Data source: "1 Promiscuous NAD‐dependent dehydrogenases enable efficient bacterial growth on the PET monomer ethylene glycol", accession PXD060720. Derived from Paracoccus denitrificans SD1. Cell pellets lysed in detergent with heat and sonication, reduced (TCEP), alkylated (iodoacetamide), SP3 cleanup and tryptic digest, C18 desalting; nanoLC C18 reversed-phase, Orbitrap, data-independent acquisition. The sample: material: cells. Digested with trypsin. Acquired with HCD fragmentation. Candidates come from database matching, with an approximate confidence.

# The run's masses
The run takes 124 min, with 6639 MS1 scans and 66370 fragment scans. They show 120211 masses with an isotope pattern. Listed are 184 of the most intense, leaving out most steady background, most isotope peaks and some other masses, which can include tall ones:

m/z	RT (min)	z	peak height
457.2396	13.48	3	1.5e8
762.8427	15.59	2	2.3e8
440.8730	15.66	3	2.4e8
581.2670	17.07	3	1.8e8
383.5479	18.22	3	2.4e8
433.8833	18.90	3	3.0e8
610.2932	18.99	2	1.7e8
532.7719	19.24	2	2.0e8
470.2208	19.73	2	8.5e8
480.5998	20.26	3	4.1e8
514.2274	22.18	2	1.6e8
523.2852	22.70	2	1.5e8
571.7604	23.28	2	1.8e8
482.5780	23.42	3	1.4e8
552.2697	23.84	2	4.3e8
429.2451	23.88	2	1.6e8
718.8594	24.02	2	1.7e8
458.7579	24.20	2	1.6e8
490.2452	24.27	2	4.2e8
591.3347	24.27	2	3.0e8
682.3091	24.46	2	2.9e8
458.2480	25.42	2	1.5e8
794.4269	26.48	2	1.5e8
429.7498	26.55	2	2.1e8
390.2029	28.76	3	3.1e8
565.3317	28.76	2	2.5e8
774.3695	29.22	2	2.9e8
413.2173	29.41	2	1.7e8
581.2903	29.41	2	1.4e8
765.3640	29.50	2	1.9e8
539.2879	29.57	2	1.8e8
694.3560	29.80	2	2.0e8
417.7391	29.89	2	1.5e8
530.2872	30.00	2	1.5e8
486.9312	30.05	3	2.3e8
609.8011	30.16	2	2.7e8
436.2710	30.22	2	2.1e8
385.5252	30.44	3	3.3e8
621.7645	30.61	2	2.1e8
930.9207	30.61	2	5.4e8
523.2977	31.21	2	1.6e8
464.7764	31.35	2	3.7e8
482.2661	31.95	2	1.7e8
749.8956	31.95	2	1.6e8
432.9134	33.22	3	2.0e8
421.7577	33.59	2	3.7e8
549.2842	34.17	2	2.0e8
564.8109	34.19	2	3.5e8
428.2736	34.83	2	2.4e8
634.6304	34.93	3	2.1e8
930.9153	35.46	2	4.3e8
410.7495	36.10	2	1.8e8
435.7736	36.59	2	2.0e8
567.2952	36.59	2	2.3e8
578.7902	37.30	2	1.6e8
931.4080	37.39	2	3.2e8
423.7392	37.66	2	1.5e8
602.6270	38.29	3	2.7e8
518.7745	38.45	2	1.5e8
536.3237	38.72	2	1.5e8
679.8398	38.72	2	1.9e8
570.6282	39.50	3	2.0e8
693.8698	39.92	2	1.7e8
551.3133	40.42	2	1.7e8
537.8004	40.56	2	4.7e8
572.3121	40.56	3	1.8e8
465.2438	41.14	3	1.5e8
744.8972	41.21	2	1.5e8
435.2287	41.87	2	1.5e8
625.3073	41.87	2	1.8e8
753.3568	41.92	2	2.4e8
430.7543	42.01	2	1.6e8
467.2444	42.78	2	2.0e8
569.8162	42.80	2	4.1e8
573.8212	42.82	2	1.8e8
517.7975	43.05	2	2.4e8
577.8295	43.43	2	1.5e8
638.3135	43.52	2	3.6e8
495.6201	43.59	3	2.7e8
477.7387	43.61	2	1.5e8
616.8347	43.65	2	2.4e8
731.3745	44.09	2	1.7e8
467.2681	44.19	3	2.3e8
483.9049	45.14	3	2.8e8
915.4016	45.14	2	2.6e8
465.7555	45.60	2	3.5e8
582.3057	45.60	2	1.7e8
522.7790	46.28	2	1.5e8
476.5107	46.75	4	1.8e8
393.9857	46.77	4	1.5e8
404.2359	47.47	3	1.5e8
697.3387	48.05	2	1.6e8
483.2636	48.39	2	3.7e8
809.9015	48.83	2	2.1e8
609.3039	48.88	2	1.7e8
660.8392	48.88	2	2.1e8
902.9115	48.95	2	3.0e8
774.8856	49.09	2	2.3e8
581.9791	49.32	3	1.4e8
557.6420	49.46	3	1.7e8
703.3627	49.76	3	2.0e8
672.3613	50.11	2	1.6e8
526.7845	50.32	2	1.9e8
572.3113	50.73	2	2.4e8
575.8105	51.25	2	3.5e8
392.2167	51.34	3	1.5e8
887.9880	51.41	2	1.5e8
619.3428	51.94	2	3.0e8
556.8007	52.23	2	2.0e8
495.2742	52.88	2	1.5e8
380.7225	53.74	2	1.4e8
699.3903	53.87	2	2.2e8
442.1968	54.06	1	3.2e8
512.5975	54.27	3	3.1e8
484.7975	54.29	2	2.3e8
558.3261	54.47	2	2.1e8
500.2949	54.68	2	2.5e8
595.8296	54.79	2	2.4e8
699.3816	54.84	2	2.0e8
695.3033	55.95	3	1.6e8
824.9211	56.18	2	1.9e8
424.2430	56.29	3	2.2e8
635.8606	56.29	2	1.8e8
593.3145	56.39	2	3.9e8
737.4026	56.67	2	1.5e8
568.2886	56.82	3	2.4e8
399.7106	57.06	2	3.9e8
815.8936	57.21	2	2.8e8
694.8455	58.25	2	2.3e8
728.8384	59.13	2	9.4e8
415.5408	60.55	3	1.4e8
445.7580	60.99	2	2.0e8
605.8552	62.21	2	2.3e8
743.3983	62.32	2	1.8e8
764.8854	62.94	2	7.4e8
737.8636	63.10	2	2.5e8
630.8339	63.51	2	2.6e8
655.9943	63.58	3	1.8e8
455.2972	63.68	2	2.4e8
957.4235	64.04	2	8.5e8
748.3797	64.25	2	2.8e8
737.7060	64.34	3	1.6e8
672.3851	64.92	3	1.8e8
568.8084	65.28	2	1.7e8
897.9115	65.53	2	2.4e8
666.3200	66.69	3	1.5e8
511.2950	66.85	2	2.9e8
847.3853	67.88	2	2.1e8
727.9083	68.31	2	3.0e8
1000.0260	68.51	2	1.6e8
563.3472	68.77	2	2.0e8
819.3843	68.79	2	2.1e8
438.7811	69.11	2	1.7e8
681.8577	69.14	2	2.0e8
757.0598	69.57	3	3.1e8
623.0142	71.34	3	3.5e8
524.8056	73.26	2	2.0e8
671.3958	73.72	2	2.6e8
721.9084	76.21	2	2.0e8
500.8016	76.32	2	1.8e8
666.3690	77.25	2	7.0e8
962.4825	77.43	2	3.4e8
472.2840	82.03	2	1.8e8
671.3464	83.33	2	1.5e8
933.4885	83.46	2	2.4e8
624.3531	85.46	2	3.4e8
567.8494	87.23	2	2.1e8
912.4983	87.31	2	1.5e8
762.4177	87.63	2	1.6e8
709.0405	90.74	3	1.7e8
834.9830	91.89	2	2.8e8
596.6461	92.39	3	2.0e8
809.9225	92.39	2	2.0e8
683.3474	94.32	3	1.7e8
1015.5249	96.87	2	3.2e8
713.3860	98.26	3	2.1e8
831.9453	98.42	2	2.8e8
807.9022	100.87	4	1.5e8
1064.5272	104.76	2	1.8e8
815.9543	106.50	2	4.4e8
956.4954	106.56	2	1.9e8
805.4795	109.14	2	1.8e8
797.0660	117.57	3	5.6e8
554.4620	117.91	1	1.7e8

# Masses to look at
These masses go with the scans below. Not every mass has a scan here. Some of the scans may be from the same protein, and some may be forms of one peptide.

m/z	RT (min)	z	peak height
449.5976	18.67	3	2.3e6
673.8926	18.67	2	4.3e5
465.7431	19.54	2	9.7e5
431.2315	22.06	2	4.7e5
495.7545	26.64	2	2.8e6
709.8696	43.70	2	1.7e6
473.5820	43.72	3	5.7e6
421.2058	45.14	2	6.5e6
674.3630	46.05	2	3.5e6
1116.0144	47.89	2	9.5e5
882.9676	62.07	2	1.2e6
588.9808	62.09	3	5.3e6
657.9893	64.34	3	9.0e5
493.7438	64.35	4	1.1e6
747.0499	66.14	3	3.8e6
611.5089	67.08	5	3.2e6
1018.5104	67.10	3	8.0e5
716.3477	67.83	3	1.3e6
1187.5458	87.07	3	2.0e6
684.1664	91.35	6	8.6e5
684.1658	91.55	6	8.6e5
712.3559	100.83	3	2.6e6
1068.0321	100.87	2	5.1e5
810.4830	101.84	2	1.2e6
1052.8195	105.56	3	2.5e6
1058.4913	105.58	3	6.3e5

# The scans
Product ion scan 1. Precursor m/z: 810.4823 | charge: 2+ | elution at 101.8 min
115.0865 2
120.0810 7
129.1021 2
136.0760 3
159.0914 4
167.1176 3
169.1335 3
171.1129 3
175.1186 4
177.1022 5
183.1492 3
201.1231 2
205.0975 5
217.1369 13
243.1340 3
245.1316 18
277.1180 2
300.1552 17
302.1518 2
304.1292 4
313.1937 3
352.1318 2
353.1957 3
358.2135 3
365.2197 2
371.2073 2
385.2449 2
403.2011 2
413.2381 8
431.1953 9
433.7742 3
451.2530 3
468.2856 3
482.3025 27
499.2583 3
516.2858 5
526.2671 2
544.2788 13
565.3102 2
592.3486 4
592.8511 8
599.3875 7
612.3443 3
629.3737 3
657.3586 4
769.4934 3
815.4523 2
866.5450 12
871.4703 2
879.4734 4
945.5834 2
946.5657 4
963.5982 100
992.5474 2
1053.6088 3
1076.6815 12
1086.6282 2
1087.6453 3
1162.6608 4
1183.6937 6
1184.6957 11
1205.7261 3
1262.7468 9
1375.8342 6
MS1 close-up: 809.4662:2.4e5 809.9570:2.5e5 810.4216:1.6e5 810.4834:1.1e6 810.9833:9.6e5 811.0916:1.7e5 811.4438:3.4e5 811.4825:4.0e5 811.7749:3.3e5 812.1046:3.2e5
Peak assignments: 175.1186 -> y1 +R | 599.3875 -> y5 | 769.4934 -> y7 +GL | 866.5450 -> y8 +P | 433.7742 -> y8(2+) | 963.5982 -> y9 +P | 482.3025 -> y9(2+) | 1076.6815 -> y10 +L | 1205.7261 -> y11 +E | 1262.7468 -> y12 +G | 1375.8342 -> y13 +L | 245.1316 -> b2 +IM | 358.2135 -> b3 +L | 544.2788 -> b5 +GE | 657.3586 -> b6 +L | 945.5834 -> y9-H2O | 946.5657 -> y9-NH3 | 526.2671 -> b5-H2O | 217.1369 -> a2 | 516.2858 -> a5 | 171.1129 -> int. LG | 243.1340 -> int. EL | 300.1552 -> int. LGE | 302.1518 -> int. MLG | 365.2197 -> int. LPPG | 413.2381 -> int. LGEL | 431.1953 -> int. MLGE
Candidates, best first: {"IMLGELPPGLPLTLR": "99%"}
From: Transcriptional regulator, GntR family (Pden_3677, A1B8A0)

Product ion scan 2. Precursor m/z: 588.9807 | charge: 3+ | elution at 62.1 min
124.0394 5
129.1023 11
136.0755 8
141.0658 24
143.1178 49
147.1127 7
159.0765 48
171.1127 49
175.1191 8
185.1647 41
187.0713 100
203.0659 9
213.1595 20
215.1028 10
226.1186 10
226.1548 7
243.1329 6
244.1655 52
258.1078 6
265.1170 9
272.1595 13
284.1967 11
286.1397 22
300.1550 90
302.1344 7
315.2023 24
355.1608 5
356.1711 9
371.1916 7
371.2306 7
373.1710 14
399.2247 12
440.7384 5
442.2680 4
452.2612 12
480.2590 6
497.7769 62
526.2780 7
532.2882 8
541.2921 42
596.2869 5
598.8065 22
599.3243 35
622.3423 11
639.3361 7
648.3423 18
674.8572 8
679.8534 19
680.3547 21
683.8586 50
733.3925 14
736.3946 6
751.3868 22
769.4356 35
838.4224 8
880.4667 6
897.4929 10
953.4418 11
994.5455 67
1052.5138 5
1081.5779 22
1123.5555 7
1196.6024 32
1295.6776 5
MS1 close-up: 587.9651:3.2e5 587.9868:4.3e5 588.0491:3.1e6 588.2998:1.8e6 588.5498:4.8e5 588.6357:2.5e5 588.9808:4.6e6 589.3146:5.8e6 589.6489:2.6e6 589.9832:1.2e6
Peak assignments: 147.1127 -> y1 +K | 244.1655 -> y2 +P | 315.2023 -> y3 +A | 452.2612 -> y4 +H | 599.3243 -> y5 +F | 769.4356 -> y7 +GI | 897.4929 -> y8 +Q | 994.5455 -> y9 +P | 497.7769 -> y9(2+) | 1081.5779 -> y10 +S | 541.2921 -> y10(2+) | 1196.6024 -> y11 +D | 598.8065 -> y11(2+) | 1295.6776 -> y12 +V | 648.3423 -> y12(2+) | 683.8586 -> y13(2+) +A | 733.3925 -> y14(2+) +V | 187.0713 -> b2 +GE | 300.1550 -> b3 +L | 399.2247 -> b4 +V | 129.1023 -> y1-H2O | 226.1548 -> y2-H2O | 880.4667 -> y8-NH3 | 440.7384 -> y8-NH3(2+) | 532.2882 -> y10-H2O(2+) | 639.3361 -> y12-H2O(2+) | 674.8572 -> y13-H2O(2+) | 159.0765 -> a2 | 272.1595 -> a3 | 371.2306 -> a4 | 143.1178 -> int. VA-CO | 171.1127 -> int. VA | 185.1647 -> int. LV-CO | 203.0659 -> int. DS | 213.1595 -> int. LV | 215.1028 -> int. VD | 226.1186 -> int. PQ | 243.1329 -> int. EL | 284.1967 -> int. LVA | 286.1397 -> int. AVD | 302.1344 -> int. VDS | 356.1711 -> int. FHA | 373.1710 -> int. AVDS | 680.3547 -> int. PQGIFH
Candidates, best first: {"GELVAVDSPQGIFHAPK": "99%"}
From: Amino acid ABC transporter ATP-binding protein, PAAT family (Pden_0719, A1AZY7)

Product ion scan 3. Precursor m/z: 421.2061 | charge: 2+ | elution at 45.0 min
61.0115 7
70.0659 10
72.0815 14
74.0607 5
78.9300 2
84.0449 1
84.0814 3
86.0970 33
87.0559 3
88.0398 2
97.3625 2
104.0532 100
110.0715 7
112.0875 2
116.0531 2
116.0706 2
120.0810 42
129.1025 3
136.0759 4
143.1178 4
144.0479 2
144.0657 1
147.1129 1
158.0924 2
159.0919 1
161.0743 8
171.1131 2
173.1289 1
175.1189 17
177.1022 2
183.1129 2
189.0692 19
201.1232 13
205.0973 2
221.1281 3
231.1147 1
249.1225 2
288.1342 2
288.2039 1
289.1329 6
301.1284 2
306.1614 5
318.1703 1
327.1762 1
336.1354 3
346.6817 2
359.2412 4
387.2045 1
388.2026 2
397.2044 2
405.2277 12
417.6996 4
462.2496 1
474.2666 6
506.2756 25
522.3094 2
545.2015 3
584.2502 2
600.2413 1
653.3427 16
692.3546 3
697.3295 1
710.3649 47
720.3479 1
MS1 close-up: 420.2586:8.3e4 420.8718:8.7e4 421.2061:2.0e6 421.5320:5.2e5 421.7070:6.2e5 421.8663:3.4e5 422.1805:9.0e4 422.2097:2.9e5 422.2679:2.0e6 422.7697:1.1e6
Peak assignments: 175.1189 -> y1 +R | 306.1614 -> y2 +M | 405.2277 -> y3 +V | 506.2756 -> y4 +T | 653.3427 -> y5 +F | 327.1762 -> y5(2+) | 710.3649 -> y6 +G | 189.0692 -> b2 +MG | 336.1354 -> b3 +F | 158.0924 -> y1-NH3 | 289.1329 -> y2-NH3 | 388.2026 -> y3-NH3 | 318.1703 -> y5-H2O(2+) | 692.3546 -> y6-H2O | 346.6817 -> y6-H2O(2+) | 161.0743 -> a2 | 173.1289 -> int. TV-CO | 177.1022 -> int. GF-CO | 183.1129 -> int. TV-H2O | 201.1232 -> int. TV | 205.0973 -> int. GF | 221.1281 -> int. FT-CO | 231.1147 -> int. VM | 249.1225 -> int. FT | 72.0815 -> immonium V | 74.0607 -> immonium T | 104.0532 -> immonium M | 112.0875 -> immonium R-NH3 | 120.0810 -> immonium F
Candidates, best first: {"MGFTVMR": "99%"}
From: Serine aminopeptidase S33 domain-containing protein (Pden_2959, A1B699)

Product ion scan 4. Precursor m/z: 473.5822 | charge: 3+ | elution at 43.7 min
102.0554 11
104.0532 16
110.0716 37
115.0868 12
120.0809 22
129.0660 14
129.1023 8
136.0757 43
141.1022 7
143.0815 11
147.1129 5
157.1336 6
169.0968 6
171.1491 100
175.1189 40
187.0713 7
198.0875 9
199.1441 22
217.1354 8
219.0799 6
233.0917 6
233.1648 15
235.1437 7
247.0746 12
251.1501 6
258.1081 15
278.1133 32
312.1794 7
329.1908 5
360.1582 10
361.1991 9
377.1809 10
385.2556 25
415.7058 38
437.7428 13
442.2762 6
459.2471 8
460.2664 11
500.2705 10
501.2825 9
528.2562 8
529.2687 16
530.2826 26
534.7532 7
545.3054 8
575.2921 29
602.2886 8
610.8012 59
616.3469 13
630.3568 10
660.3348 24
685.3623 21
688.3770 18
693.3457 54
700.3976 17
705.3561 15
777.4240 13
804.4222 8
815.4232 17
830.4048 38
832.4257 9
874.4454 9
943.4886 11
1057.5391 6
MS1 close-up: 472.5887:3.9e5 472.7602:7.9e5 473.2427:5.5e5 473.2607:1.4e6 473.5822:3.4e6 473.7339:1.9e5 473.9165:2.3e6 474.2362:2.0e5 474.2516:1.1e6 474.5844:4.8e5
Peak assignments: 175.1189 -> y1 +R | 312.1794 -> y2 +H | 459.2471 -> y3 +F | 530.2826 -> y4 +A | 693.3457 -> y5 +Y | 830.4048 -> y6 +H | 415.7058 -> y6(2+) | 943.4886 -> y7 +L | 1057.5391 -> y8 +N | 529.2687 -> y8(2+) | 610.8012 -> y9(2+) +Y | 660.3348 -> y10(2+) +V | 199.1441 -> b2 +VV | 602.2886 -> y9-NH3(2+) | 171.1491 -> a2 | 251.1501 -> int. LH | 278.1133 -> int. YN | 377.1809 -> int. VYN | 528.2562 -> int. YNLH | 110.0716 -> immonium H | 120.0809 -> immonium F | 136.0757 -> immonium Y
Candidates, best first: {"VVYNLHYAFHR": "99%"}
From: Serine aminopeptidase S33 domain-containing protein (Pden_2959, A1B699)

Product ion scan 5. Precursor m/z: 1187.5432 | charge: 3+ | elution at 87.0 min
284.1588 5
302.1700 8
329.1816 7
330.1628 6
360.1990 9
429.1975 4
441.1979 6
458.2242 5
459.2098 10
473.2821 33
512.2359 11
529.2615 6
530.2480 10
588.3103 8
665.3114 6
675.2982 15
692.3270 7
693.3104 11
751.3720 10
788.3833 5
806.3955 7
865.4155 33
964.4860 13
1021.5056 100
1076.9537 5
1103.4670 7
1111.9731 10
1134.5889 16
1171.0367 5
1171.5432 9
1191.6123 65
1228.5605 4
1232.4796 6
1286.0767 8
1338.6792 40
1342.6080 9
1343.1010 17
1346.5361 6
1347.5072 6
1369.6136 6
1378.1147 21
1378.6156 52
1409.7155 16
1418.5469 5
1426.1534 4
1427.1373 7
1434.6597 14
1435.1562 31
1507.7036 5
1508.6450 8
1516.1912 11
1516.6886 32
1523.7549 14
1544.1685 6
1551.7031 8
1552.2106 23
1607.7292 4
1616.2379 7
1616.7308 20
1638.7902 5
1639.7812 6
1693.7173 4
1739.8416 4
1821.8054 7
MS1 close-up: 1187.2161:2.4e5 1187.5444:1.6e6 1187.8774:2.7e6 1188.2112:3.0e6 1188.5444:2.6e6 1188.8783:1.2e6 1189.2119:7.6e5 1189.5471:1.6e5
Peak assignments: no ion series assigned
Candidates, best first: unassigned

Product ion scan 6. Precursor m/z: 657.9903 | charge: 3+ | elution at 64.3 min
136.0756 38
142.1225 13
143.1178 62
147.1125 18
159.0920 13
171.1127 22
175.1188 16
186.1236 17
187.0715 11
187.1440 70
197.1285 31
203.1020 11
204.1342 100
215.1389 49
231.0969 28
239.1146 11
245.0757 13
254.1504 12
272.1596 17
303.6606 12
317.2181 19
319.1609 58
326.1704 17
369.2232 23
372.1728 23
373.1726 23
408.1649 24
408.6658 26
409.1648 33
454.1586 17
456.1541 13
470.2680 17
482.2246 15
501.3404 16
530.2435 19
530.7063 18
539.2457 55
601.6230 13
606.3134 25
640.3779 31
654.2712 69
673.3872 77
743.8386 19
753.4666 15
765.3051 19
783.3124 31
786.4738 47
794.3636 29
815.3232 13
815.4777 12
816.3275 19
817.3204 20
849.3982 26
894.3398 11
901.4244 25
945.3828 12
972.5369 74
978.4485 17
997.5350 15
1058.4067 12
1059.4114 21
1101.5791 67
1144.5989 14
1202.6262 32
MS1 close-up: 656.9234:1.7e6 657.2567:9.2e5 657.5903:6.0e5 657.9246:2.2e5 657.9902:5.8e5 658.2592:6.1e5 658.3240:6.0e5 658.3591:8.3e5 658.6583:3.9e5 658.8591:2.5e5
Peak assignments: 175.1188 -> y1 +R | 606.3134 -> y4 +HFF | 303.6606 -> y4(2+) | 849.3982 -> y7 +GAD | 978.4485 -> y8 +E | 743.8386 -> y12(2+) | 794.3636 -> y13(2+) +T | 901.4244 -> y15(2+) +TI | 171.1127 -> b2 +GI | 272.1596 -> b3 +T | 254.1504 -> b3-H2O | 143.1178 -> a2
Candidates, best first: {"GITITHEEIEGADHFFR": "99%"}
From: Serine aminopeptidase S33 domain-containing protein (Pden_2959, A1B699)
Apparently also in the isolation window: TAFDELGLTPPR (2+), giving 369.2232 -> y3 | 470.2680 -> y4 | 640.3779 -> y6 | 997.5350 -> y9 | 1144.5989 -> y10

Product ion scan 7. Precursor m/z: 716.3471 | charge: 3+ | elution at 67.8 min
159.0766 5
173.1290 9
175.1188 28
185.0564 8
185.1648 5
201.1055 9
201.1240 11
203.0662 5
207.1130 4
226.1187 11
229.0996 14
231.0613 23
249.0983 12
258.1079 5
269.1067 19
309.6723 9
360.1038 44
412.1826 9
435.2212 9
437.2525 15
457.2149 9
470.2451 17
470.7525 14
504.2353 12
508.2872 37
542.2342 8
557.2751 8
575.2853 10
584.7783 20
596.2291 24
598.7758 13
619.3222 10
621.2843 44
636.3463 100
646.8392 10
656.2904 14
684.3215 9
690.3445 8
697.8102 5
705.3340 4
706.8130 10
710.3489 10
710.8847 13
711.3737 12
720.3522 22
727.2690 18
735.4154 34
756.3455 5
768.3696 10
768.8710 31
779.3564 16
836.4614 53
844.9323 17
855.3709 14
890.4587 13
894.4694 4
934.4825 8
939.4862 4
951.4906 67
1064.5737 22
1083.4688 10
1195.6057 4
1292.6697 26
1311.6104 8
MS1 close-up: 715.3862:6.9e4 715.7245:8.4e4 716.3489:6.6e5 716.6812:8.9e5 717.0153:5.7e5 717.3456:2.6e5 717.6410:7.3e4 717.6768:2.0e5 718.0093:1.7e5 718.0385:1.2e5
Peak assignments: 175.1188 -> y1 +R | 437.2525 -> y3 +YV | 508.2872 -> y4 +A | 636.3463 -> y5 +Q | 735.4154 -> y6 +V | 836.4614 -> y7 +T | 951.4906 -> y8 +D | 1064.5737 -> y9 +I | 1195.6057 -> y10 +M | 1292.6697 -> y11 +P | 646.8392 -> y11(2+) | 710.8847 -> y12(2+) +K | 844.9323 -> y14(2+) +HM | 894.4694 -> y15(2+) +V | 231.0613 -> b2 +DD | 360.1038 -> b3 +E | 596.2291 -> b5 +VH | 727.2690 -> b6 +M | 855.3709 -> b7 +K | 1083.4688 -> b9 +PM | 542.2342 -> b9(2+) | 598.7758 -> b10(2+) +I | 656.2904 -> b11(2+) +D | 706.8130 -> b12(2+) +T | 756.3455 -> b13(2+) +V | 619.3222 -> y5-NH3 | 697.8102 -> b12-H2O(2+) | 203.0662 -> a2 | 710.3489 -> precursor-H2O(3+) | 173.1290 -> int. TV-CO | 201.1055 -> int. PM-CO | 201.1240 -> int. TV | 229.0996 -> int. PM | 269.1067 -> int. HM | 457.2149 -> int. PMID
Candidates, best first: {"DDEVHMKPMIDTVQAYVR": "99%"}
From: Serine aminopeptidase S33 domain-containing protein (Pden_2959, A1B699)

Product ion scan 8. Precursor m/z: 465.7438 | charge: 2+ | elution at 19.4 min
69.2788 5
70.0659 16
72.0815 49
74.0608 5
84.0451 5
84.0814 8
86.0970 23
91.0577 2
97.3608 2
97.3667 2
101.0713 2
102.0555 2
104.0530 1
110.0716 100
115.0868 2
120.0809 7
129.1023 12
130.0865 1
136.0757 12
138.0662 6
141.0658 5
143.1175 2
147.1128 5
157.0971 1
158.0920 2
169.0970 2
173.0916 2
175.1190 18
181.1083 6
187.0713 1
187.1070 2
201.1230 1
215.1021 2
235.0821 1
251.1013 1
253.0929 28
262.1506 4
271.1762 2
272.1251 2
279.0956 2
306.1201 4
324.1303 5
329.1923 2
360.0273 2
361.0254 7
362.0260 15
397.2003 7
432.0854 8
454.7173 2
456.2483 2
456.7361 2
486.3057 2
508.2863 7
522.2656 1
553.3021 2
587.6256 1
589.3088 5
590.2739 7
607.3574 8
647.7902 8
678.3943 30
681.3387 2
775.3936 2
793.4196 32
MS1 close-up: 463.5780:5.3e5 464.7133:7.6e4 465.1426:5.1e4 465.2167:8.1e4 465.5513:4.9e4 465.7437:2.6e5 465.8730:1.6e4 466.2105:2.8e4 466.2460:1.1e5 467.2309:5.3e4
Peak assignments: 175.1190 -> y1 +R | 508.2863 -> y4 +GYI | 607.3574 -> y5 +V | 678.3943 -> y6 +A | 793.4196 -> y7 +D | 253.0929 -> b2 +HD | 324.1303 -> b3 +A | 158.0920 -> y1-NH3 | 271.1762 -> y2-NH3 | 235.0821 -> b2-H2O | 306.1201 -> b3-H2O | 456.7361 -> precursor-H2O(2+) | 129.1023 -> int. VG-CO | 157.0971 -> int. VG | 187.0713 -> int. DA | 72.0815 -> immonium V | 86.0970 -> immonium L/I | 110.0716 -> immonium H | 136.0757 -> immonium Y
Candidates, best first: {"HDAVGYIR": "99%"}
From: Transcriptional regulator, GntR family (Pden_3677, A1B8A0)

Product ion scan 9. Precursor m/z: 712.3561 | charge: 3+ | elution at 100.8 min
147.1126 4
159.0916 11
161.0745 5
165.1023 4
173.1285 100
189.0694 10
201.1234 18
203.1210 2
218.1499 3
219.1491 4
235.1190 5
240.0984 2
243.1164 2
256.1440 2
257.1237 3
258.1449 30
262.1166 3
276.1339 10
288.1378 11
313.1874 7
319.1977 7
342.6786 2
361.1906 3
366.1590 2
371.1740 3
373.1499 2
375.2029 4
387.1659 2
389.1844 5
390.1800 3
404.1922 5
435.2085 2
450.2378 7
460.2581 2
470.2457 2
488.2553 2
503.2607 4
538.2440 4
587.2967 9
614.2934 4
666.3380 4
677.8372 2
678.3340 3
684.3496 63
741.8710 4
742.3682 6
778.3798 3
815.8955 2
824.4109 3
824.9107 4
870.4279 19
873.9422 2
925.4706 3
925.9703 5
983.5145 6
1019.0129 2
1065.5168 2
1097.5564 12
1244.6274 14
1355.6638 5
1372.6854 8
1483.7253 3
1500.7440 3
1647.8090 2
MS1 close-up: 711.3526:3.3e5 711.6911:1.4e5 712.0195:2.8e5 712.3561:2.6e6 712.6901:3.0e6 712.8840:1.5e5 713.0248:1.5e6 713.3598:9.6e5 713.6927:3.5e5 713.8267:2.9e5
Peak assignments: 147.1126 -> y1 +K | 218.1499 -> y2 +A | 319.1977 -> y3 +T | 450.2378 -> y4 +M | 587.2967 -> y5 +H | 684.3496 -> y6 +P | 342.6786 -> y6(2+) | 870.4279 -> y7 +W | 983.5145 -> y8 +L | 1097.5564 -> y9 +N | 1244.6274 -> y10 +F | 1372.6854 -> y11 +Q | 1500.7440 -> y12 +Q | 1647.8090 -> y13 +F | 824.4109 -> y13(2+) | 873.9422 -> y14(2+) +V | 201.1234 -> b2 +SI | 258.1449 -> b3 +G | 389.1844 -> b4 +M | 488.2553 -> b5 +V | 666.3380 -> y6-H2O | 1355.6638 -> y11-NH3 | 677.8372 -> y11-H2O(2+) | 678.3340 -> y11-NH3(2+) | 1483.7253 -> y12-NH3 | 741.8710 -> y12-H2O(2+) | 742.3682 -> y12-NH3(2+) | 815.8955 -> y13-NH3(2+) | 371.1740 -> b4-H2O | 470.2457 -> b5-H2O | 173.1285 -> a2 | 361.1906 -> a4 | 460.2581 -> a5 | 161.0745 -> int. GM-CO | 189.0694 -> int. GM | 235.1190 -> int. PH | 257.1237 -> int. QQ | 262.1166 -> int. FN | 276.1339 -> int. FQ | 288.1378 -> int. GMV | 366.1590 -> int. PHM | 375.2029 -> int. VFQ | 390.1800 -> int. QFN | 404.1922 -> int. FQQ | 435.2085 -> int. GMVF | 503.2607 -> int. VFQQ | 538.2440 -> int. PHMTA | 159.0916 -> immonium W | 824.9107 -> y13(2+) 13C
Candidates, best first: {"SIGMVFQQFNLWPHMTAK": "99%"}
From: Amino acid ABC transporter ATP-binding protein, PAAT family (Pden_0719, A1AZY7)

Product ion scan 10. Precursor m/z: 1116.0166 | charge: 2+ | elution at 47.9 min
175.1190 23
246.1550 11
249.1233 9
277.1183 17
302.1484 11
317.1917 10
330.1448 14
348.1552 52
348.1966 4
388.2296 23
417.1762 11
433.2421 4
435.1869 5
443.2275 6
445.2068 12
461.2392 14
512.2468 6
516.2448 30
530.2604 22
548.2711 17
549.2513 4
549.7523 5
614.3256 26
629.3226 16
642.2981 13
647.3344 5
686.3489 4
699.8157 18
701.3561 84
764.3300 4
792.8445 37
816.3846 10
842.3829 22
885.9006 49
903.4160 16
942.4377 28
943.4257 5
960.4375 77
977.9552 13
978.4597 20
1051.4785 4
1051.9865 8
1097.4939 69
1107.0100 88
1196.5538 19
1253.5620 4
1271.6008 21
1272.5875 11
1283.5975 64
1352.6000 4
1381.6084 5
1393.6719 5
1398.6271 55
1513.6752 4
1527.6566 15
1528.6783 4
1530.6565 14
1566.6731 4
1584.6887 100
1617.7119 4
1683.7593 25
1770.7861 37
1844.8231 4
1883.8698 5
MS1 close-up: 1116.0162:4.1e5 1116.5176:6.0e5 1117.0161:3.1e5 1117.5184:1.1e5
Peak assignments: no ion series assigned
Candidates, best first: unassigned

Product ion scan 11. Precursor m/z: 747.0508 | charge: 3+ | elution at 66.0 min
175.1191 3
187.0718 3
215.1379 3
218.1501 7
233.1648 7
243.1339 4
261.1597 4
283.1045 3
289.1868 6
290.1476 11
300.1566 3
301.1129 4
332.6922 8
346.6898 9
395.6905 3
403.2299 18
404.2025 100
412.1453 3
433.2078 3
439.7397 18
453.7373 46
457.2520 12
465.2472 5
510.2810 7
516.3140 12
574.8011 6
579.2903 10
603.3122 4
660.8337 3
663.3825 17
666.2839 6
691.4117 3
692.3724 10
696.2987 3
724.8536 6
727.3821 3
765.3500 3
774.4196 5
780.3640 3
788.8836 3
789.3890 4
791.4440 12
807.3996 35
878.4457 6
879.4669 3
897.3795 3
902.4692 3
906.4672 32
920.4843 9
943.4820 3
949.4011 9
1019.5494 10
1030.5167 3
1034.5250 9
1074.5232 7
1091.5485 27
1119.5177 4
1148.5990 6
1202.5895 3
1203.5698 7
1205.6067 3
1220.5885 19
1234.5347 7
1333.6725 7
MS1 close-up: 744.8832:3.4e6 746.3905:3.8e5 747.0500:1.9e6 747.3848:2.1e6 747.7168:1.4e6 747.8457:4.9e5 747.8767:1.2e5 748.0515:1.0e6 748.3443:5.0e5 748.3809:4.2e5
Peak assignments: no ion series assigned
Candidates, best first: no reliable match

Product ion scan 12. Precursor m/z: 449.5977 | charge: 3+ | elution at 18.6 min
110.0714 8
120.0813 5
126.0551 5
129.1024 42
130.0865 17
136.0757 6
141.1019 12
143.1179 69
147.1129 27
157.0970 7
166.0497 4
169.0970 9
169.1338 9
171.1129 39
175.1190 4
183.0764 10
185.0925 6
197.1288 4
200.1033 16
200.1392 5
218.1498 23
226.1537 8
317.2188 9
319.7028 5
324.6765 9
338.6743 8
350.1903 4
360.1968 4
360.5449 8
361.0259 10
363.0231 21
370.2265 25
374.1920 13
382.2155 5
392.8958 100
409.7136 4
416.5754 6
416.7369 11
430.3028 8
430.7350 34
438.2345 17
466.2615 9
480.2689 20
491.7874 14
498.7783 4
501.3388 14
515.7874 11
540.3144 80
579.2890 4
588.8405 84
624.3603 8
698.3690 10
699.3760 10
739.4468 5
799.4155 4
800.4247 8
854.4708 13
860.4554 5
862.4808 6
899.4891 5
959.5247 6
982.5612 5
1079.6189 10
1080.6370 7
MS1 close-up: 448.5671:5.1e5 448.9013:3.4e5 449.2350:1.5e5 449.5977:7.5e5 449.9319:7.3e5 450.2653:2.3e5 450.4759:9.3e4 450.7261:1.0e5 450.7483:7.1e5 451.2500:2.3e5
Peak assignments: 147.1129 -> y1 +K | 218.1498 -> y2 +A | 317.2188 -> y3 +V | 430.3028 -> y4 +L | 501.3388 -> y5 +A | 319.7028 -> y6(2+) +H | 739.4468 -> y7 +T | 370.2265 -> y7(2+) | 854.4708 -> y8 +D | 982.5612 -> y9 +K | 491.7874 -> y9(2+) | 1079.6189 -> y10 +P | 540.3144 -> y10(2+) | 360.5449 -> y10(3+) | 588.8405 -> y11(2+) +P | 392.8958 -> y11(3+) | 624.3603 -> y12(2+) +A | 416.5754 -> y12(3+) | 171.1129 -> b2 +VA | 515.7874 -> b10(2+) | 129.1024 -> y1-H2O | 130.0865 -> y1-NH3 | 200.1392 -> y2-H2O | 143.1179 -> a2 | 141.1019 -> int. AP-CO | 169.0970 -> int. AP | 226.1537 -> int. PK | 438.2345 -> int. PPKD | 579.2890 -> int. PKDTH | 110.0714 -> immonium H
Candidates, best first: {"VAPPKDTHALVAK": "99%"}
From: Serine aminopeptidase S33 domain-containing protein (Pden_2959, A1B699)

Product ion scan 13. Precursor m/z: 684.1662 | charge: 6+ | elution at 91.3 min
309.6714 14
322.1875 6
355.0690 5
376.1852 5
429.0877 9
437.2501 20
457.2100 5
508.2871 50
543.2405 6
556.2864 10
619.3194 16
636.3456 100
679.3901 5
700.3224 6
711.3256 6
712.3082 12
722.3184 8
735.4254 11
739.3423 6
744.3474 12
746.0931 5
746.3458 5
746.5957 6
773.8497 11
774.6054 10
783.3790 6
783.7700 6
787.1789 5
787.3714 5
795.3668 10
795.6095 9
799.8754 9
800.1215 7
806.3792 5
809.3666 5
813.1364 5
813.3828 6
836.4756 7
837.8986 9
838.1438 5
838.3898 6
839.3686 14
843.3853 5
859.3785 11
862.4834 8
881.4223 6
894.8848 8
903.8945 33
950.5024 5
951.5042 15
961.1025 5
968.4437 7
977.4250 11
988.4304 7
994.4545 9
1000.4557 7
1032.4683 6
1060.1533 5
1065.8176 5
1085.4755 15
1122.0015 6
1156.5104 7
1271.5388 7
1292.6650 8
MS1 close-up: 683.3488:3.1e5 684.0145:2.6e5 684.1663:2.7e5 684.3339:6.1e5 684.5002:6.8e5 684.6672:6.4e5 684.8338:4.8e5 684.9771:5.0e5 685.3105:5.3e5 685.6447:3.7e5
Against scan 7, this peptide measures about 1952.93 Da heavier. Shared peaks include scan 7's y3, y4, y5, y6, y7, y8 and y11.
Peak assignments: 437.2501 -> y3 +YVR | 508.2871 -> y4 +A | 636.3456 -> y5 +Q | 735.4254 -> y6 +V | 836.4756 -> y7 +T | 951.5042 -> y8 +D | 1292.6650 -> y11 +PMI | 881.4223 -> b8 | 619.3194 -> y5-NH3 | 457.2100 -> int. PMID
Candidates, best first: {"GITITHEEIEGADHFFRDDEVHMKPMIDTVQAYVR": "60%", "another sequence or form": "40%"}
From: Serine aminopeptidase S33 domain-containing protein (Pden_2959, A1B699), if the peptide is right

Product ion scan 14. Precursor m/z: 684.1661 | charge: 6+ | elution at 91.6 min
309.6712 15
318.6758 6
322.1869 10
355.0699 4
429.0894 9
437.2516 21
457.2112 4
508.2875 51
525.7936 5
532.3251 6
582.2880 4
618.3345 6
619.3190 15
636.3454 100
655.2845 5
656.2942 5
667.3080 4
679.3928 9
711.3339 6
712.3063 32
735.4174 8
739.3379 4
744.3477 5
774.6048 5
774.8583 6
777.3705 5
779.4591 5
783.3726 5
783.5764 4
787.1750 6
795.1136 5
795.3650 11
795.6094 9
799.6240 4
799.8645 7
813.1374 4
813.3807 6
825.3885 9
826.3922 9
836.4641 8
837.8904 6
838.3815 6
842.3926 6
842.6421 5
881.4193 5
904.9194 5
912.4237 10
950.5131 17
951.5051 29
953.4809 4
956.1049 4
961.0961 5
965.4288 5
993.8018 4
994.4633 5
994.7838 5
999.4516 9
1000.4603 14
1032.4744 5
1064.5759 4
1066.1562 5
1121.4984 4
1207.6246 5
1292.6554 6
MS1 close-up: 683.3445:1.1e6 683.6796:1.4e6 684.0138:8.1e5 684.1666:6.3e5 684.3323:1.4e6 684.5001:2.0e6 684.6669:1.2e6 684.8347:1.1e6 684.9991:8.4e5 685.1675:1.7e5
Relative to scan 7, the neutral mass is about 1952.93 Da heavier. Recurring here: that scan's y3, y4, y5, y6, y7, y8, y9 and y11.
Peak assignments: 437.2516 -> y3 +YVR | 508.2875 -> y4 +A | 636.3454 -> y5 +Q | 318.6758 -> y5(2+) | 735.4174 -> y6 +V | 836.4641 -> y7 +T | 951.5051 -> y8 +D | 1064.5759 -> y9 +I | 1292.6554 -> y11 +PM | 619.3190 -> y5-NH3 | 457.2112 -> int. PMID
Candidates, best first: {"GITITHEEIEGADHFFRDDEVHMKPMIDTVQAYVR": "90%"}
From: Serine aminopeptidase S33 domain-containing protein (Pden_2959, A1B699)
Apparently also in the isolation window: HPALLFVDGVSSIGSMDFR (3+), giving 322.1869 -> y2 | 532.3251 -> b5 | 655.2845 -> y5 | 679.3928 -> b6 | 712.3063 -> y6 | 825.3885 -> y7 | 912.4237 -> y8 | 950.5131 -> b9 | 999.4516 -> y9

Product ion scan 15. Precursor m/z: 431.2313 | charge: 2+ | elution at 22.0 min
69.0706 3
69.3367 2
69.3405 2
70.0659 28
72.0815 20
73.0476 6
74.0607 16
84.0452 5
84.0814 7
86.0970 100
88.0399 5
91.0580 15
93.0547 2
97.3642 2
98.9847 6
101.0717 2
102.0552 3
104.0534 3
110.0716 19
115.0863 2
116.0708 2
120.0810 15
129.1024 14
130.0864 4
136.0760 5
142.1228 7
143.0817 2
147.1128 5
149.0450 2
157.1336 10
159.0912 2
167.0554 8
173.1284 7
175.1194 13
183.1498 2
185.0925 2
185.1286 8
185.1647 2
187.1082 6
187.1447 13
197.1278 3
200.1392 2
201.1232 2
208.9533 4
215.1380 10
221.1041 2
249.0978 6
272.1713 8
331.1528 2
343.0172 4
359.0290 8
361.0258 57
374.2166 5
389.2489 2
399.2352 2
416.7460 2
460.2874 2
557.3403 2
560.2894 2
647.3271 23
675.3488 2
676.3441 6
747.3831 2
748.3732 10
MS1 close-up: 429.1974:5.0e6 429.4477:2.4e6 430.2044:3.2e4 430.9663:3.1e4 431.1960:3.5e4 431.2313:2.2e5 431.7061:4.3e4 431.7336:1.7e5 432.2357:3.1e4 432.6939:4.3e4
Peak assignments: 175.1194 -> y1 +R | 374.2166 -> y3 +AQ | 560.2894 -> y4 +W | 647.3271 -> y5 +S | 748.3732 -> y6 +T | 215.1380 -> b2 +IT | 197.1278 -> b2-H2O | 187.1447 -> a2 | 74.0607 -> immonium T | 84.0452 -> immonium Q-NH3 | 86.0970 -> immonium L/I | 101.0717 -> immonium Q | 159.0912 -> immonium W
Candidates, best first: {"ITSWAQR": "99%"}
From: Histidine triad (HIT) protein (Pden_2683, A1B5H6)

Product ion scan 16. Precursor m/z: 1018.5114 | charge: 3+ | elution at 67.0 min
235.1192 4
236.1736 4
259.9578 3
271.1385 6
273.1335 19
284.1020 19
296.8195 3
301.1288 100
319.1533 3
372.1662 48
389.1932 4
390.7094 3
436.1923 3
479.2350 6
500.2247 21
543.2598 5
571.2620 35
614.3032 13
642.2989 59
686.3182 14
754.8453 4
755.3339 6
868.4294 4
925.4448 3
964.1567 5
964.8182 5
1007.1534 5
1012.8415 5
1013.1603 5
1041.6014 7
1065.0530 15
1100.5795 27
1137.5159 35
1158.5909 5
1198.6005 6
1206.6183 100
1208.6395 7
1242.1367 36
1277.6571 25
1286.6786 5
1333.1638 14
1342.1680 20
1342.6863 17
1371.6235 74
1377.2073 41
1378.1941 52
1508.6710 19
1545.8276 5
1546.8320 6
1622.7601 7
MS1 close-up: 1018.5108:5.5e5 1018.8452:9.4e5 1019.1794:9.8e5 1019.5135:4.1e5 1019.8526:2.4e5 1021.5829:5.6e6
Peak assignments: 1137.5159 -> y10 | 1371.6235 -> y12 +PH | 686.3182 -> y12(2+) | 1508.6710 -> y13 +H | 754.8453 -> y13(2+) | 1065.0530 -> y19(2+) | 1100.5795 -> y20(2+) +A | 1206.6183 -> y22(2+) +PD | 1242.1367 -> y23(2+) +A | 1277.6571 -> y24(2+) +A | 1377.2073 -> y26(2+) +AQ | 964.1567 -> y27(3+) +H | 301.1288 -> b2 +YH | 372.1662 -> b3 +A | 500.2247 -> b4 +Q | 571.2620 -> b5 +A | 642.2989 -> b6 +A | 1545.8276 -> b15 | 1333.1638 -> y25-NH3(2+) | 273.1335 -> a2 | 614.3032 -> a6 | 1012.8415 -> precursor-NH3(3+) | 235.1192 -> int. HP | 271.1385 -> int. AQA | 1546.8320 -> b15 13C
Candidates, best first: {"YHAQAAPDAPIAIILHPHPQYGGTMNNR": "90%"}
From: Serine aminopeptidase S33 domain-containing protein (Pden_2959, A1B699)

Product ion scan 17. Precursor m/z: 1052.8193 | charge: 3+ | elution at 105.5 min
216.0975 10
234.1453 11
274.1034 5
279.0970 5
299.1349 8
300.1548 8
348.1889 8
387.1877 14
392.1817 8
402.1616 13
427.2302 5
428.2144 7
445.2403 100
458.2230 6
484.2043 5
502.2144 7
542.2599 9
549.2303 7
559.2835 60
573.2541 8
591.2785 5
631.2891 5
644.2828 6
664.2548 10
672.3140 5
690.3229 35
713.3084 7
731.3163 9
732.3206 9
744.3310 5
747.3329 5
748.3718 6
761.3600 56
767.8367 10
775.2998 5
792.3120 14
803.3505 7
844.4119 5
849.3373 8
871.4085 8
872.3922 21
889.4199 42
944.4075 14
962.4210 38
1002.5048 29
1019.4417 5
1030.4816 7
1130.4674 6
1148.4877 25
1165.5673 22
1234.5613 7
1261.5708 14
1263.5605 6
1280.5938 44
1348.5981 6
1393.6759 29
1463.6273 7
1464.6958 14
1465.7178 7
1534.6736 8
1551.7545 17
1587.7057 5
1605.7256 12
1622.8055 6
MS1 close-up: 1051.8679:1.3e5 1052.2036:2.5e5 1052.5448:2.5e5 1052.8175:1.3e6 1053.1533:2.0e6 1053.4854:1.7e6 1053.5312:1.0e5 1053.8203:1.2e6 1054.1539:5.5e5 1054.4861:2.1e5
Peak assignments: 234.1453 -> y2 +SK | 348.1889 -> y3 +N | 445.2403 -> y4 +P | 559.2835 -> y5 +N | 690.3229 -> y6 +M | 761.3600 -> y7 +A | 889.4199 -> y8 +Q | 1002.5048 -> y9 +L | 1165.5673 -> y10 +Y | 1280.5938 -> y11 +D | 1393.6759 -> y12 +L | 1551.7545 -> y14 +SA | 216.0975 -> b2 +SQ | 402.1616 -> b4 +GE | 549.2303 -> b5 +F | 664.2548 -> b6 +D | 792.3120 -> b7 +Q | 849.3373 -> b8 +G | 962.4210 -> b9 +I | 1019.4417 -> b10 +G | 1148.4877 -> b11 +E | 1261.5708 -> b12 +L | 1348.5981 -> b13 +S | 1463.6273 -> b14 +D | 1534.6736 -> b15 +A | 427.2302 -> y4-H2O | 428.2144 -> y4-NH3 | 542.2599 -> y5-NH3 | 672.3140 -> y6-H2O | 744.3310 -> y7-NH3 | 871.4085 -> y8-H2O | 872.3922 -> y8-NH3 | 1263.5605 -> y11-NH3 | 944.4075 -> b9-H2O | 1130.4674 -> b11-H2O | 1587.7057 -> b16-H2O | 274.1034 -> int. SDA | 279.0970 -> int. DY | 299.1349 -> int. PNS | 300.1548 -> int. IGE | 387.1877 -> int. GELS | 392.1817 -> int. LDY
Candidates, best first: {"SQGEFDQGIGELSDAASALDYLQAMNPNSK": "99%"}
From: Serine aminopeptidase S33 domain-containing protein (Pden_2959, A1B699)

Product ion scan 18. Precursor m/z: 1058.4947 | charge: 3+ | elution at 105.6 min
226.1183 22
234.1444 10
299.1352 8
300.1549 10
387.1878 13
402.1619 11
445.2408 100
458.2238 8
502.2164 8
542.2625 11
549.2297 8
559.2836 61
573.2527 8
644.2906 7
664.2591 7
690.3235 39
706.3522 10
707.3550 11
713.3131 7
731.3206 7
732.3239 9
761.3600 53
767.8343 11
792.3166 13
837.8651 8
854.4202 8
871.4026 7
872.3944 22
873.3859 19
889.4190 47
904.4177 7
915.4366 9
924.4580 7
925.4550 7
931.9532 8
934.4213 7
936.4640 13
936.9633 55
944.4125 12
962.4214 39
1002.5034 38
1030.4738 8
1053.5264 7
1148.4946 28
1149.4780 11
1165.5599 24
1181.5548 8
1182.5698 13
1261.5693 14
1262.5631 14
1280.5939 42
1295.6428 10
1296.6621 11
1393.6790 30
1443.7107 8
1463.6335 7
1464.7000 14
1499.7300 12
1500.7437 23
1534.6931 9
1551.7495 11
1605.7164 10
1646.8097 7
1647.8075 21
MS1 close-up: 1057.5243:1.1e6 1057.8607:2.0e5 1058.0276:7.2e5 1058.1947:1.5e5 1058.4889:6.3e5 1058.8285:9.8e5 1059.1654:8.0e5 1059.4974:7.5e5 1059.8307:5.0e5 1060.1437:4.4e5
Peak assignments: 234.1444 -> y2 +SK | 445.2408 -> y4 +PN | 559.2836 -> y5 +N | 1181.5548 -> y10 | 402.1619 -> b4 | 549.2297 -> b5 +F | 664.2591 -> b6 +D | 792.3166 -> b7 +Q | 962.4214 -> b9 +GI | 1148.4946 -> b11 +GE | 1261.5693 -> b12 +L | 1463.6335 -> b14 +SD | 1605.7164 -> b16 +AA | 542.2625 -> y5-NH3 | 904.4177 -> y17-NH3(2+) | 1182.5698 -> y23-NH3(2+) | 944.4125 -> b9-H2O | 934.4213 -> a9 | 299.1352 -> int. PNS | 300.1549 -> int. IGE | 387.1878 -> int. GELS | 1262.5631 -> b12 13C
Candidates, best first: {"SQGEFDQGIGELSDAASALDYLQAM[Oxidation]NPNSK at M+1": "90%"}
From: Serine aminopeptidase S33 domain-containing protein (Pden_2959, A1B699)

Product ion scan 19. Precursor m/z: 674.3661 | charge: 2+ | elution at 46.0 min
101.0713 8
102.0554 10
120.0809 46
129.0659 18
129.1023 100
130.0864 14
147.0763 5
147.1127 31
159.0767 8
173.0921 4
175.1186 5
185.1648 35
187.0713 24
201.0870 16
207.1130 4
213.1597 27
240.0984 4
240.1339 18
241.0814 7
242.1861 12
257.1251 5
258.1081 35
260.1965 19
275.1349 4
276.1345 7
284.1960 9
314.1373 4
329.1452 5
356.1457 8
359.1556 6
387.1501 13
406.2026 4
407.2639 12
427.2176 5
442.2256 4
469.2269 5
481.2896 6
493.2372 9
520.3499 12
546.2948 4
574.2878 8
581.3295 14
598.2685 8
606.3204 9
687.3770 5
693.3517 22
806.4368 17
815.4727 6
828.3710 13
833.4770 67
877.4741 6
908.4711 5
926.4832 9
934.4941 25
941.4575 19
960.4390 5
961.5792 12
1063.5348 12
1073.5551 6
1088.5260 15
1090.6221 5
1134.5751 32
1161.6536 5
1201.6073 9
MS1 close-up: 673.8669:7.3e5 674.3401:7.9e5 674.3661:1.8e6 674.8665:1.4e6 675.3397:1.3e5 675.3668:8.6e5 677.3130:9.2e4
Peak assignments: 175.1186 -> y1 +R | 406.2026 -> y4 +SSG | 493.2372 -> y5 +S | 606.3204 -> y6 +L | 693.3517 -> y7 +S | 806.4368 -> y8 +L | 877.4741 -> y9 +A | 934.4941 -> y10 +G | 1063.5348 -> y11 +E | 1134.5751 -> y12 +A | 213.1597 -> b2 +LV | 284.1960 -> b3 +A | 185.1648 -> a2 | 329.1452 -> int. AEGA | 102.0554 -> immonium E
Candidates, best first: {"LVAEGALSLSSSGR at M+1": "99%"}
From: Transcriptional regulator, GntR family (Pden_3677, A1B8A0)
Apparently also in the isolation window: GEAEKPTDIFLK (2+), giving 147.1127 -> y1 | 187.0713 -> b2 | 258.1081 -> b3 | 260.1965 -> y2 | 387.1501 -> b4 | 407.2639 -> y3 | 520.3499 -> y4 | 828.3710 -> b8 | 833.4770 -> y7 | 941.4575 -> b9 | 1088.5260 -> b10 | 1161.6536 -> y10 | 1201.6073 -> b11

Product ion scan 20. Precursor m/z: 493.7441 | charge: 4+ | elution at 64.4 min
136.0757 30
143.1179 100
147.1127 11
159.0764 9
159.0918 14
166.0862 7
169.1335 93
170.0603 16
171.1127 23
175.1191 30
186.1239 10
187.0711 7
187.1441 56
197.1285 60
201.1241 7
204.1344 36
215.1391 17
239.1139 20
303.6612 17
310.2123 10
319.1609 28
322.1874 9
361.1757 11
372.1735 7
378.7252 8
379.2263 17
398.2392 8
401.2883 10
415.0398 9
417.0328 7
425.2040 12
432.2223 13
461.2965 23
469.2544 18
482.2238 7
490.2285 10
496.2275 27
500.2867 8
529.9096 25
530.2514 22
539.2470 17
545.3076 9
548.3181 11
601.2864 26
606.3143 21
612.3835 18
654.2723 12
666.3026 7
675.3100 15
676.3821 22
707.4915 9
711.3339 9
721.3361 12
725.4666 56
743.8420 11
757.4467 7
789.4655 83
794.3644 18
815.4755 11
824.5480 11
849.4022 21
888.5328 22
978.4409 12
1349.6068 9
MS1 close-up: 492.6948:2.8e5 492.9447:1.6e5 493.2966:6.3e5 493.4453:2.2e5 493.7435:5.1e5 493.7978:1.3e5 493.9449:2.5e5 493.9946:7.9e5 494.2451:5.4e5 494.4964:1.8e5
The same neutral mass as scan 6, in a different charge state and at about the same time. Recurring here: scan 6's b2, y1, y4, y4(2+), y7, y8, y12(2+) and y13(2+).
Peak assignments: 175.1191 -> y1 +R | 322.1874 -> y2 +F | 469.2544 -> y3 +F | 606.3143 -> y4 +H | 303.6612 -> y4(2+) | 721.3361 -> y5 +D | 361.1757 -> y5(2+) | 849.4022 -> y7 +GA | 425.2040 -> y7(2+) | 978.4409 -> y8 +E | 1349.6068 -> y11 +EEI | 675.3100 -> y11(2+) | 743.8420 -> y12(2+) +H | 496.2275 -> y12(3+) | 794.3644 -> y13(2+) +T | 529.9096 -> y13(3+) | 601.2864 -> y15(3+) +TI | 171.1127 -> b2 +GI | 666.3026 -> y11-H2O(2+) | 432.2223 -> b8-H2O(2+) | 143.1179 -> a2 | 372.1735 -> int. EEI
Candidates, best first: {"GITITHEEIEGADHFFR": "99%"}
From: Serine aminopeptidase S33 domain-containing protein (Pden_2959, A1B699)

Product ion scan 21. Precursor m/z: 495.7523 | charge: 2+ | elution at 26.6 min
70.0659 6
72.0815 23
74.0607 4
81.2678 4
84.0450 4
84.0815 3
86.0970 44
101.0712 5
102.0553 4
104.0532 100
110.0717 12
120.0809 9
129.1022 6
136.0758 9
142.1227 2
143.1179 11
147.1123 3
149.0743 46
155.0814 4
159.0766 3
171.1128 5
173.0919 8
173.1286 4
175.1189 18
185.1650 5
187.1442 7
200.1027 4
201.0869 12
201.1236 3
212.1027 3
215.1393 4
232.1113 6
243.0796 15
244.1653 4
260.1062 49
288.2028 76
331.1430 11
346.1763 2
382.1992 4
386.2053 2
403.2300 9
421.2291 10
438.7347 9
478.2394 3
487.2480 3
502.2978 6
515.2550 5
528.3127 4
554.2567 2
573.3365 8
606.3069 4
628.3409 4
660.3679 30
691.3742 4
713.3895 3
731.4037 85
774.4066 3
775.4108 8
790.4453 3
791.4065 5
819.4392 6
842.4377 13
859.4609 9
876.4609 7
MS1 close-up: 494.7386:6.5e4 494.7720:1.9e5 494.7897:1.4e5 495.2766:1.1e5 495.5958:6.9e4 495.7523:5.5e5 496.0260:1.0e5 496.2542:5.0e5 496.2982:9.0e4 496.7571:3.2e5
Peak assignments: 175.1189 -> y1 +R | 288.2028 -> y2 +I | 403.2300 -> y3 +D | 502.2978 -> y4 +V | 573.3365 -> y5 +A | 660.3679 -> y6 +S | 731.4037 -> y7 +A | 859.4609 -> y8 +Q | 260.1062 -> b2 +MQ | 331.1430 -> b3 +A | 386.2053 -> y3-NH3 | 713.3895 -> y7-H2O | 842.4377 -> y8-NH3 | 421.2291 -> y8-H2O(2+) | 243.0796 -> b2-NH3 | 232.1113 -> a2 | 143.1179 -> int. AV-CO | 159.0766 -> int. AS | 171.1128 -> int. AV | 200.1027 -> int. QA | 72.0815 -> immonium V | 84.0450 -> immonium Q-NH3 | 86.0970 -> immonium L/I | 101.0712 -> immonium Q | 104.0532 -> immonium M
Candidates, best first: {"MQASAVDIR": "90%"}
From: Amino acid ABC transporter ATP-binding protein, PAAT family (Pden_0719, A1AZY7)

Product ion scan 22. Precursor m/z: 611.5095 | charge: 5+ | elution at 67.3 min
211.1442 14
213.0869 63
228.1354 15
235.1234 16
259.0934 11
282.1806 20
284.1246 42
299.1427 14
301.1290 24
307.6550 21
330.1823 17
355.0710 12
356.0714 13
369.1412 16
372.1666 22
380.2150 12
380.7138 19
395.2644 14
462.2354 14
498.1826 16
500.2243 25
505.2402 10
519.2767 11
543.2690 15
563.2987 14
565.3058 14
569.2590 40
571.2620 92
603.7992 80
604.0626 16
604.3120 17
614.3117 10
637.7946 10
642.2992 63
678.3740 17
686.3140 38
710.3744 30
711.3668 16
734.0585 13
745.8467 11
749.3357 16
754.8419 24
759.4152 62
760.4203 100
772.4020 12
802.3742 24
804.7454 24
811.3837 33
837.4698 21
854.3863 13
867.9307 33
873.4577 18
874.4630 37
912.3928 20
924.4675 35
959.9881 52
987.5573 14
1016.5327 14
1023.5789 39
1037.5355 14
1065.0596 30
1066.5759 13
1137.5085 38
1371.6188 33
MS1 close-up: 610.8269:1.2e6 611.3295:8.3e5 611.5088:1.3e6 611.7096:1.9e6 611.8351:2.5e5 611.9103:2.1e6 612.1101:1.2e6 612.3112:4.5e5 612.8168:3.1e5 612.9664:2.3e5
Same neutral mass as scan 16, in a different charge state and at about the same time. Shared peaks include that scan's b4, b5, b6, y10, y12, y12(2+), y13(2+) and y19(2+).
Peak assignments: 749.3357 -> y7 | 912.3928 -> y8 +Y | 1137.5085 -> y10 +PQ | 569.2590 -> y10(2+) | 637.7946 -> y11(2+) +H | 1371.6188 -> y12 +P | 686.3140 -> y12(2+) | 754.8419 -> y13(2+) +H | 811.3837 -> y14(2+) +L | 867.9307 -> y15(2+) +I | 924.4675 -> y16(2+) +I | 959.9881 -> y17(2+) +A | 1016.5327 -> y18(2+) +I | 1065.0596 -> y19(2+) +P | 710.3744 -> y19(3+) | 734.0585 -> y20(3+) +A | 772.4020 -> y21(3+) +D | 804.7454 -> y22(3+) +P | 301.1290 -> b2 +YH | 372.1666 -> b3 +A | 500.2243 -> b4 +Q | 571.2620 -> b5 +A | 642.2992 -> b6 +A | 854.3863 -> b8 +PD | 603.7992 -> b12(2+) | 745.8467 -> y13-H2O(2+) | 802.3742 -> y14-H2O(2+) | 543.2690 -> a5 | 211.1442 -> int. PI | 213.0869 -> int. PD | 282.1806 -> int. API | 284.1246 -> int. APD | 395.2644 -> int. PIAI
Candidates, best first: {"YHAQAAPDAPIAIILHPHPQYGGTMNNR": "99%"}
From: Serine aminopeptidase S33 domain-containing protein (Pden_2959, A1B699)
Apparently also in the isolation window: FSLNPVMTVGR (2+), giving 462.2354 -> b4 | 563.2987 -> y5 | 759.4152 -> y7 | 873.4577 -> y8

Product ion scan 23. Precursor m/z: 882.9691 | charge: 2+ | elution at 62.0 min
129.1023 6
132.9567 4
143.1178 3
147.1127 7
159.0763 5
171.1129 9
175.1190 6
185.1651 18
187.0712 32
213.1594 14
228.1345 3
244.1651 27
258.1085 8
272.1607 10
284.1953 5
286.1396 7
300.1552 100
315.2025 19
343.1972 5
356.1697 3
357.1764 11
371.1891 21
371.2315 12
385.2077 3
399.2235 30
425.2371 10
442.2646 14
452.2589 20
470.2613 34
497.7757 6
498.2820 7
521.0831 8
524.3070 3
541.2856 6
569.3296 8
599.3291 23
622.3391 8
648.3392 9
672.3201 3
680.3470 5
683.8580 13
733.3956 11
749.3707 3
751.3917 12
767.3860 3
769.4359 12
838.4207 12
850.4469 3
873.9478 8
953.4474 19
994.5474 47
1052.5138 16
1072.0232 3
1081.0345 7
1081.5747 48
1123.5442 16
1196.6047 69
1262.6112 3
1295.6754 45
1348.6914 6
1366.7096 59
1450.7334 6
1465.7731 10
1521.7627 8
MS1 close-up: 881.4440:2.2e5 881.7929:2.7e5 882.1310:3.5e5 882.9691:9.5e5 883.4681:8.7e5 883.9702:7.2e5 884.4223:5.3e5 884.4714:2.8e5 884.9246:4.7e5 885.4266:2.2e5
Same neutral mass as scan 2, at another charge and at about the same time. Shared peaks include that scan's y9, y9(2+), y10, y11, y12, y12(2+), y13(2+) and y14(2+).
Peak assignments: 147.1127 -> y1 +K | 244.1651 -> y2 +P | 315.2025 -> y3 +A | 452.2589 -> y4 +H | 599.3291 -> y5 +F | 769.4359 -> y7 +GI | 994.5474 -> y9 +PQ | 497.7757 -> y9(2+) | 1081.5747 -> y10 +S | 1196.6047 -> y11 +D | 1295.6754 -> y12 +V | 648.3392 -> y12(2+) | 1366.7096 -> y13 +A | 683.8580 -> y13(2+) | 1465.7731 -> y14 +V | 733.3956 -> y14(2+) | 187.0712 -> b2 +GE | 300.1552 -> b3 +L | 399.2235 -> b4 +V | 470.2613 -> b5 +A | 569.3296 -> b6 +V | 1450.7334 -> b14 | 1521.7627 -> b15 +A | 129.1023 -> y1-H2O | 1348.6914 -> y13-H2O | 159.0763 -> a2 | 272.1607 -> a3 | 371.2315 -> a4 | 442.2646 -> a5 | 143.1178 -> int. VA-CO | 171.1129 -> int. VA | 185.1651 -> int. LV-CO | 213.1594 -> int. LV | 284.1953 -> int. LVA | 286.1396 -> int. AVD | 356.1697 -> int. FHA | 385.2077 -> int. VAVD | 680.3470 -> int. PQGIFH | 498.2820 -> y9(2+) 13C
Candidates, best first: {"GELVAVDSPQGIFHAPK": "99%"}
From: Amino acid ABC transporter ATP-binding protein, PAAT family (Pden_0719, A1AZY7)

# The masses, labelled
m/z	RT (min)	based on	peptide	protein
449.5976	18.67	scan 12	VAPPKDTHALVAK	Serine aminopeptidase S33 domain-containing protein (A1B699)
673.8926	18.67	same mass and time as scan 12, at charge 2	VAPPKDTHALVAK	Serine aminopeptidase S33 domain-containing protein (A1B699)
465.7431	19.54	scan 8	HDAVGYIR	Transcriptional regulator, GntR family (A1B8A0)
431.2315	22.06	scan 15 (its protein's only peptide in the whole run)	ITSWAQR	Histidine triad (HIT) protein (A1B5H6) (rests on one peptide)
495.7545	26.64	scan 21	MQASAVDIR	Amino acid ABC transporter ATP-binding protein, PAAT family (A1AZY7)
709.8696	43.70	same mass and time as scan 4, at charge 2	VVYNLHYAFHR	Serine aminopeptidase S33 domain-containing protein (A1B699)
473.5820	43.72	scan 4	VVYNLHYAFHR	Serine aminopeptidase S33 domain-containing protein (A1B699)
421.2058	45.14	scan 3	MGFTVMR	Serine aminopeptidase S33 domain-containing protein (A1B699)
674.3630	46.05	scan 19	LVAEGALSLSSSGR at M+1	Transcriptional regulator, GntR family (A1B8A0)
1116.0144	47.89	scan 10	unknown	-
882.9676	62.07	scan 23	GELVAVDSPQGIFHAPK	Amino acid ABC transporter ATP-binding protein, PAAT family (A1AZY7)
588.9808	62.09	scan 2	GELVAVDSPQGIFHAPK	Amino acid ABC transporter ATP-binding protein, PAAT family (A1AZY7)
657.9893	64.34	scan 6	GITITHEEIEGADHFFR	Serine aminopeptidase S33 domain-containing protein (A1B699)
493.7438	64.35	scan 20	GITITHEEIEGADHFFR	Serine aminopeptidase S33 domain-containing protein (A1B699)
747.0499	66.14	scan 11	unknown	-
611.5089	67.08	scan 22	YHAQAAPDAPIAIILHPHPQYGGTMNNR	Serine aminopeptidase S33 domain-containing protein (A1B699)
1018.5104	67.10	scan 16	YHAQAAPDAPIAIILHPHPQYGGTMNNR	Serine aminopeptidase S33 domain-containing protein (A1B699)
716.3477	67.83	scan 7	DDEVHMKPMIDTVQAYVR	Serine aminopeptidase S33 domain-containing protein (A1B699)
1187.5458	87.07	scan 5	unknown	-
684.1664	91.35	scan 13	GITITHEEIEGADHFFRDDEVHMKPMIDTVQAYVR (uncertain)	Serine aminopeptidase S33 domain-containing protein (A1B699), if the peptide is right
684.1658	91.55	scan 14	GITITHEEIEGADHFFRDDEVHMKPMIDTVQAYVR	Serine aminopeptidase S33 domain-containing protein (A1B699)
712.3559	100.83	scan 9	SIGMVFQQFNLWPHMTAK	Amino acid ABC transporter ATP-binding protein, PAAT family (A1AZY7)
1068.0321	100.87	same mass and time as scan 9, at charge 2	SIGMVFQQFNLWPHMTAK	Amino acid ABC transporter ATP-binding protein, PAAT family (A1AZY7)
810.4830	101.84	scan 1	IMLGELPPGLPLTLR	Transcriptional regulator, GntR family (A1B8A0)
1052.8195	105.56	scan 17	SQGEFDQGIGELSDAASALDYLQAMNPNSK	Serine aminopeptidase S33 domain-containing protein (A1B699)
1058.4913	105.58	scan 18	SQGEFDQGIGELSDAASALDYLQAM[Oxidation]NPNSK at M+1	Serine aminopeptidase S33 domain-containing protein (A1B699)

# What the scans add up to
- Scans 1, 8 and 19: 3 peptides of Transcriptional regulator, GntR family (Pden_3677, A1B8A0). These scans cover residues 23-37, 57-70 and 125-132 of its 214 residues.
- Scans 2, 9, 21 and 23: 3 peptides of Amino acid ABC transporter ATP-binding protein, PAAT family (Pden_0719, A1AZY7). These scans cover residues 1-9, 89-106 and 223-239 of its 256 residues.
- Scans 3, 4, 6, 7, 12, 14, 16, 17, 18, 20 and 22: 8 peptides of Serine aminopeptidase S33 domain-containing protein (Pden_2959, A1B699). These scans cover residues 17-62, 71-100, 159-171 and 177-211 of its 219 residues. Scan 13 may belong here too.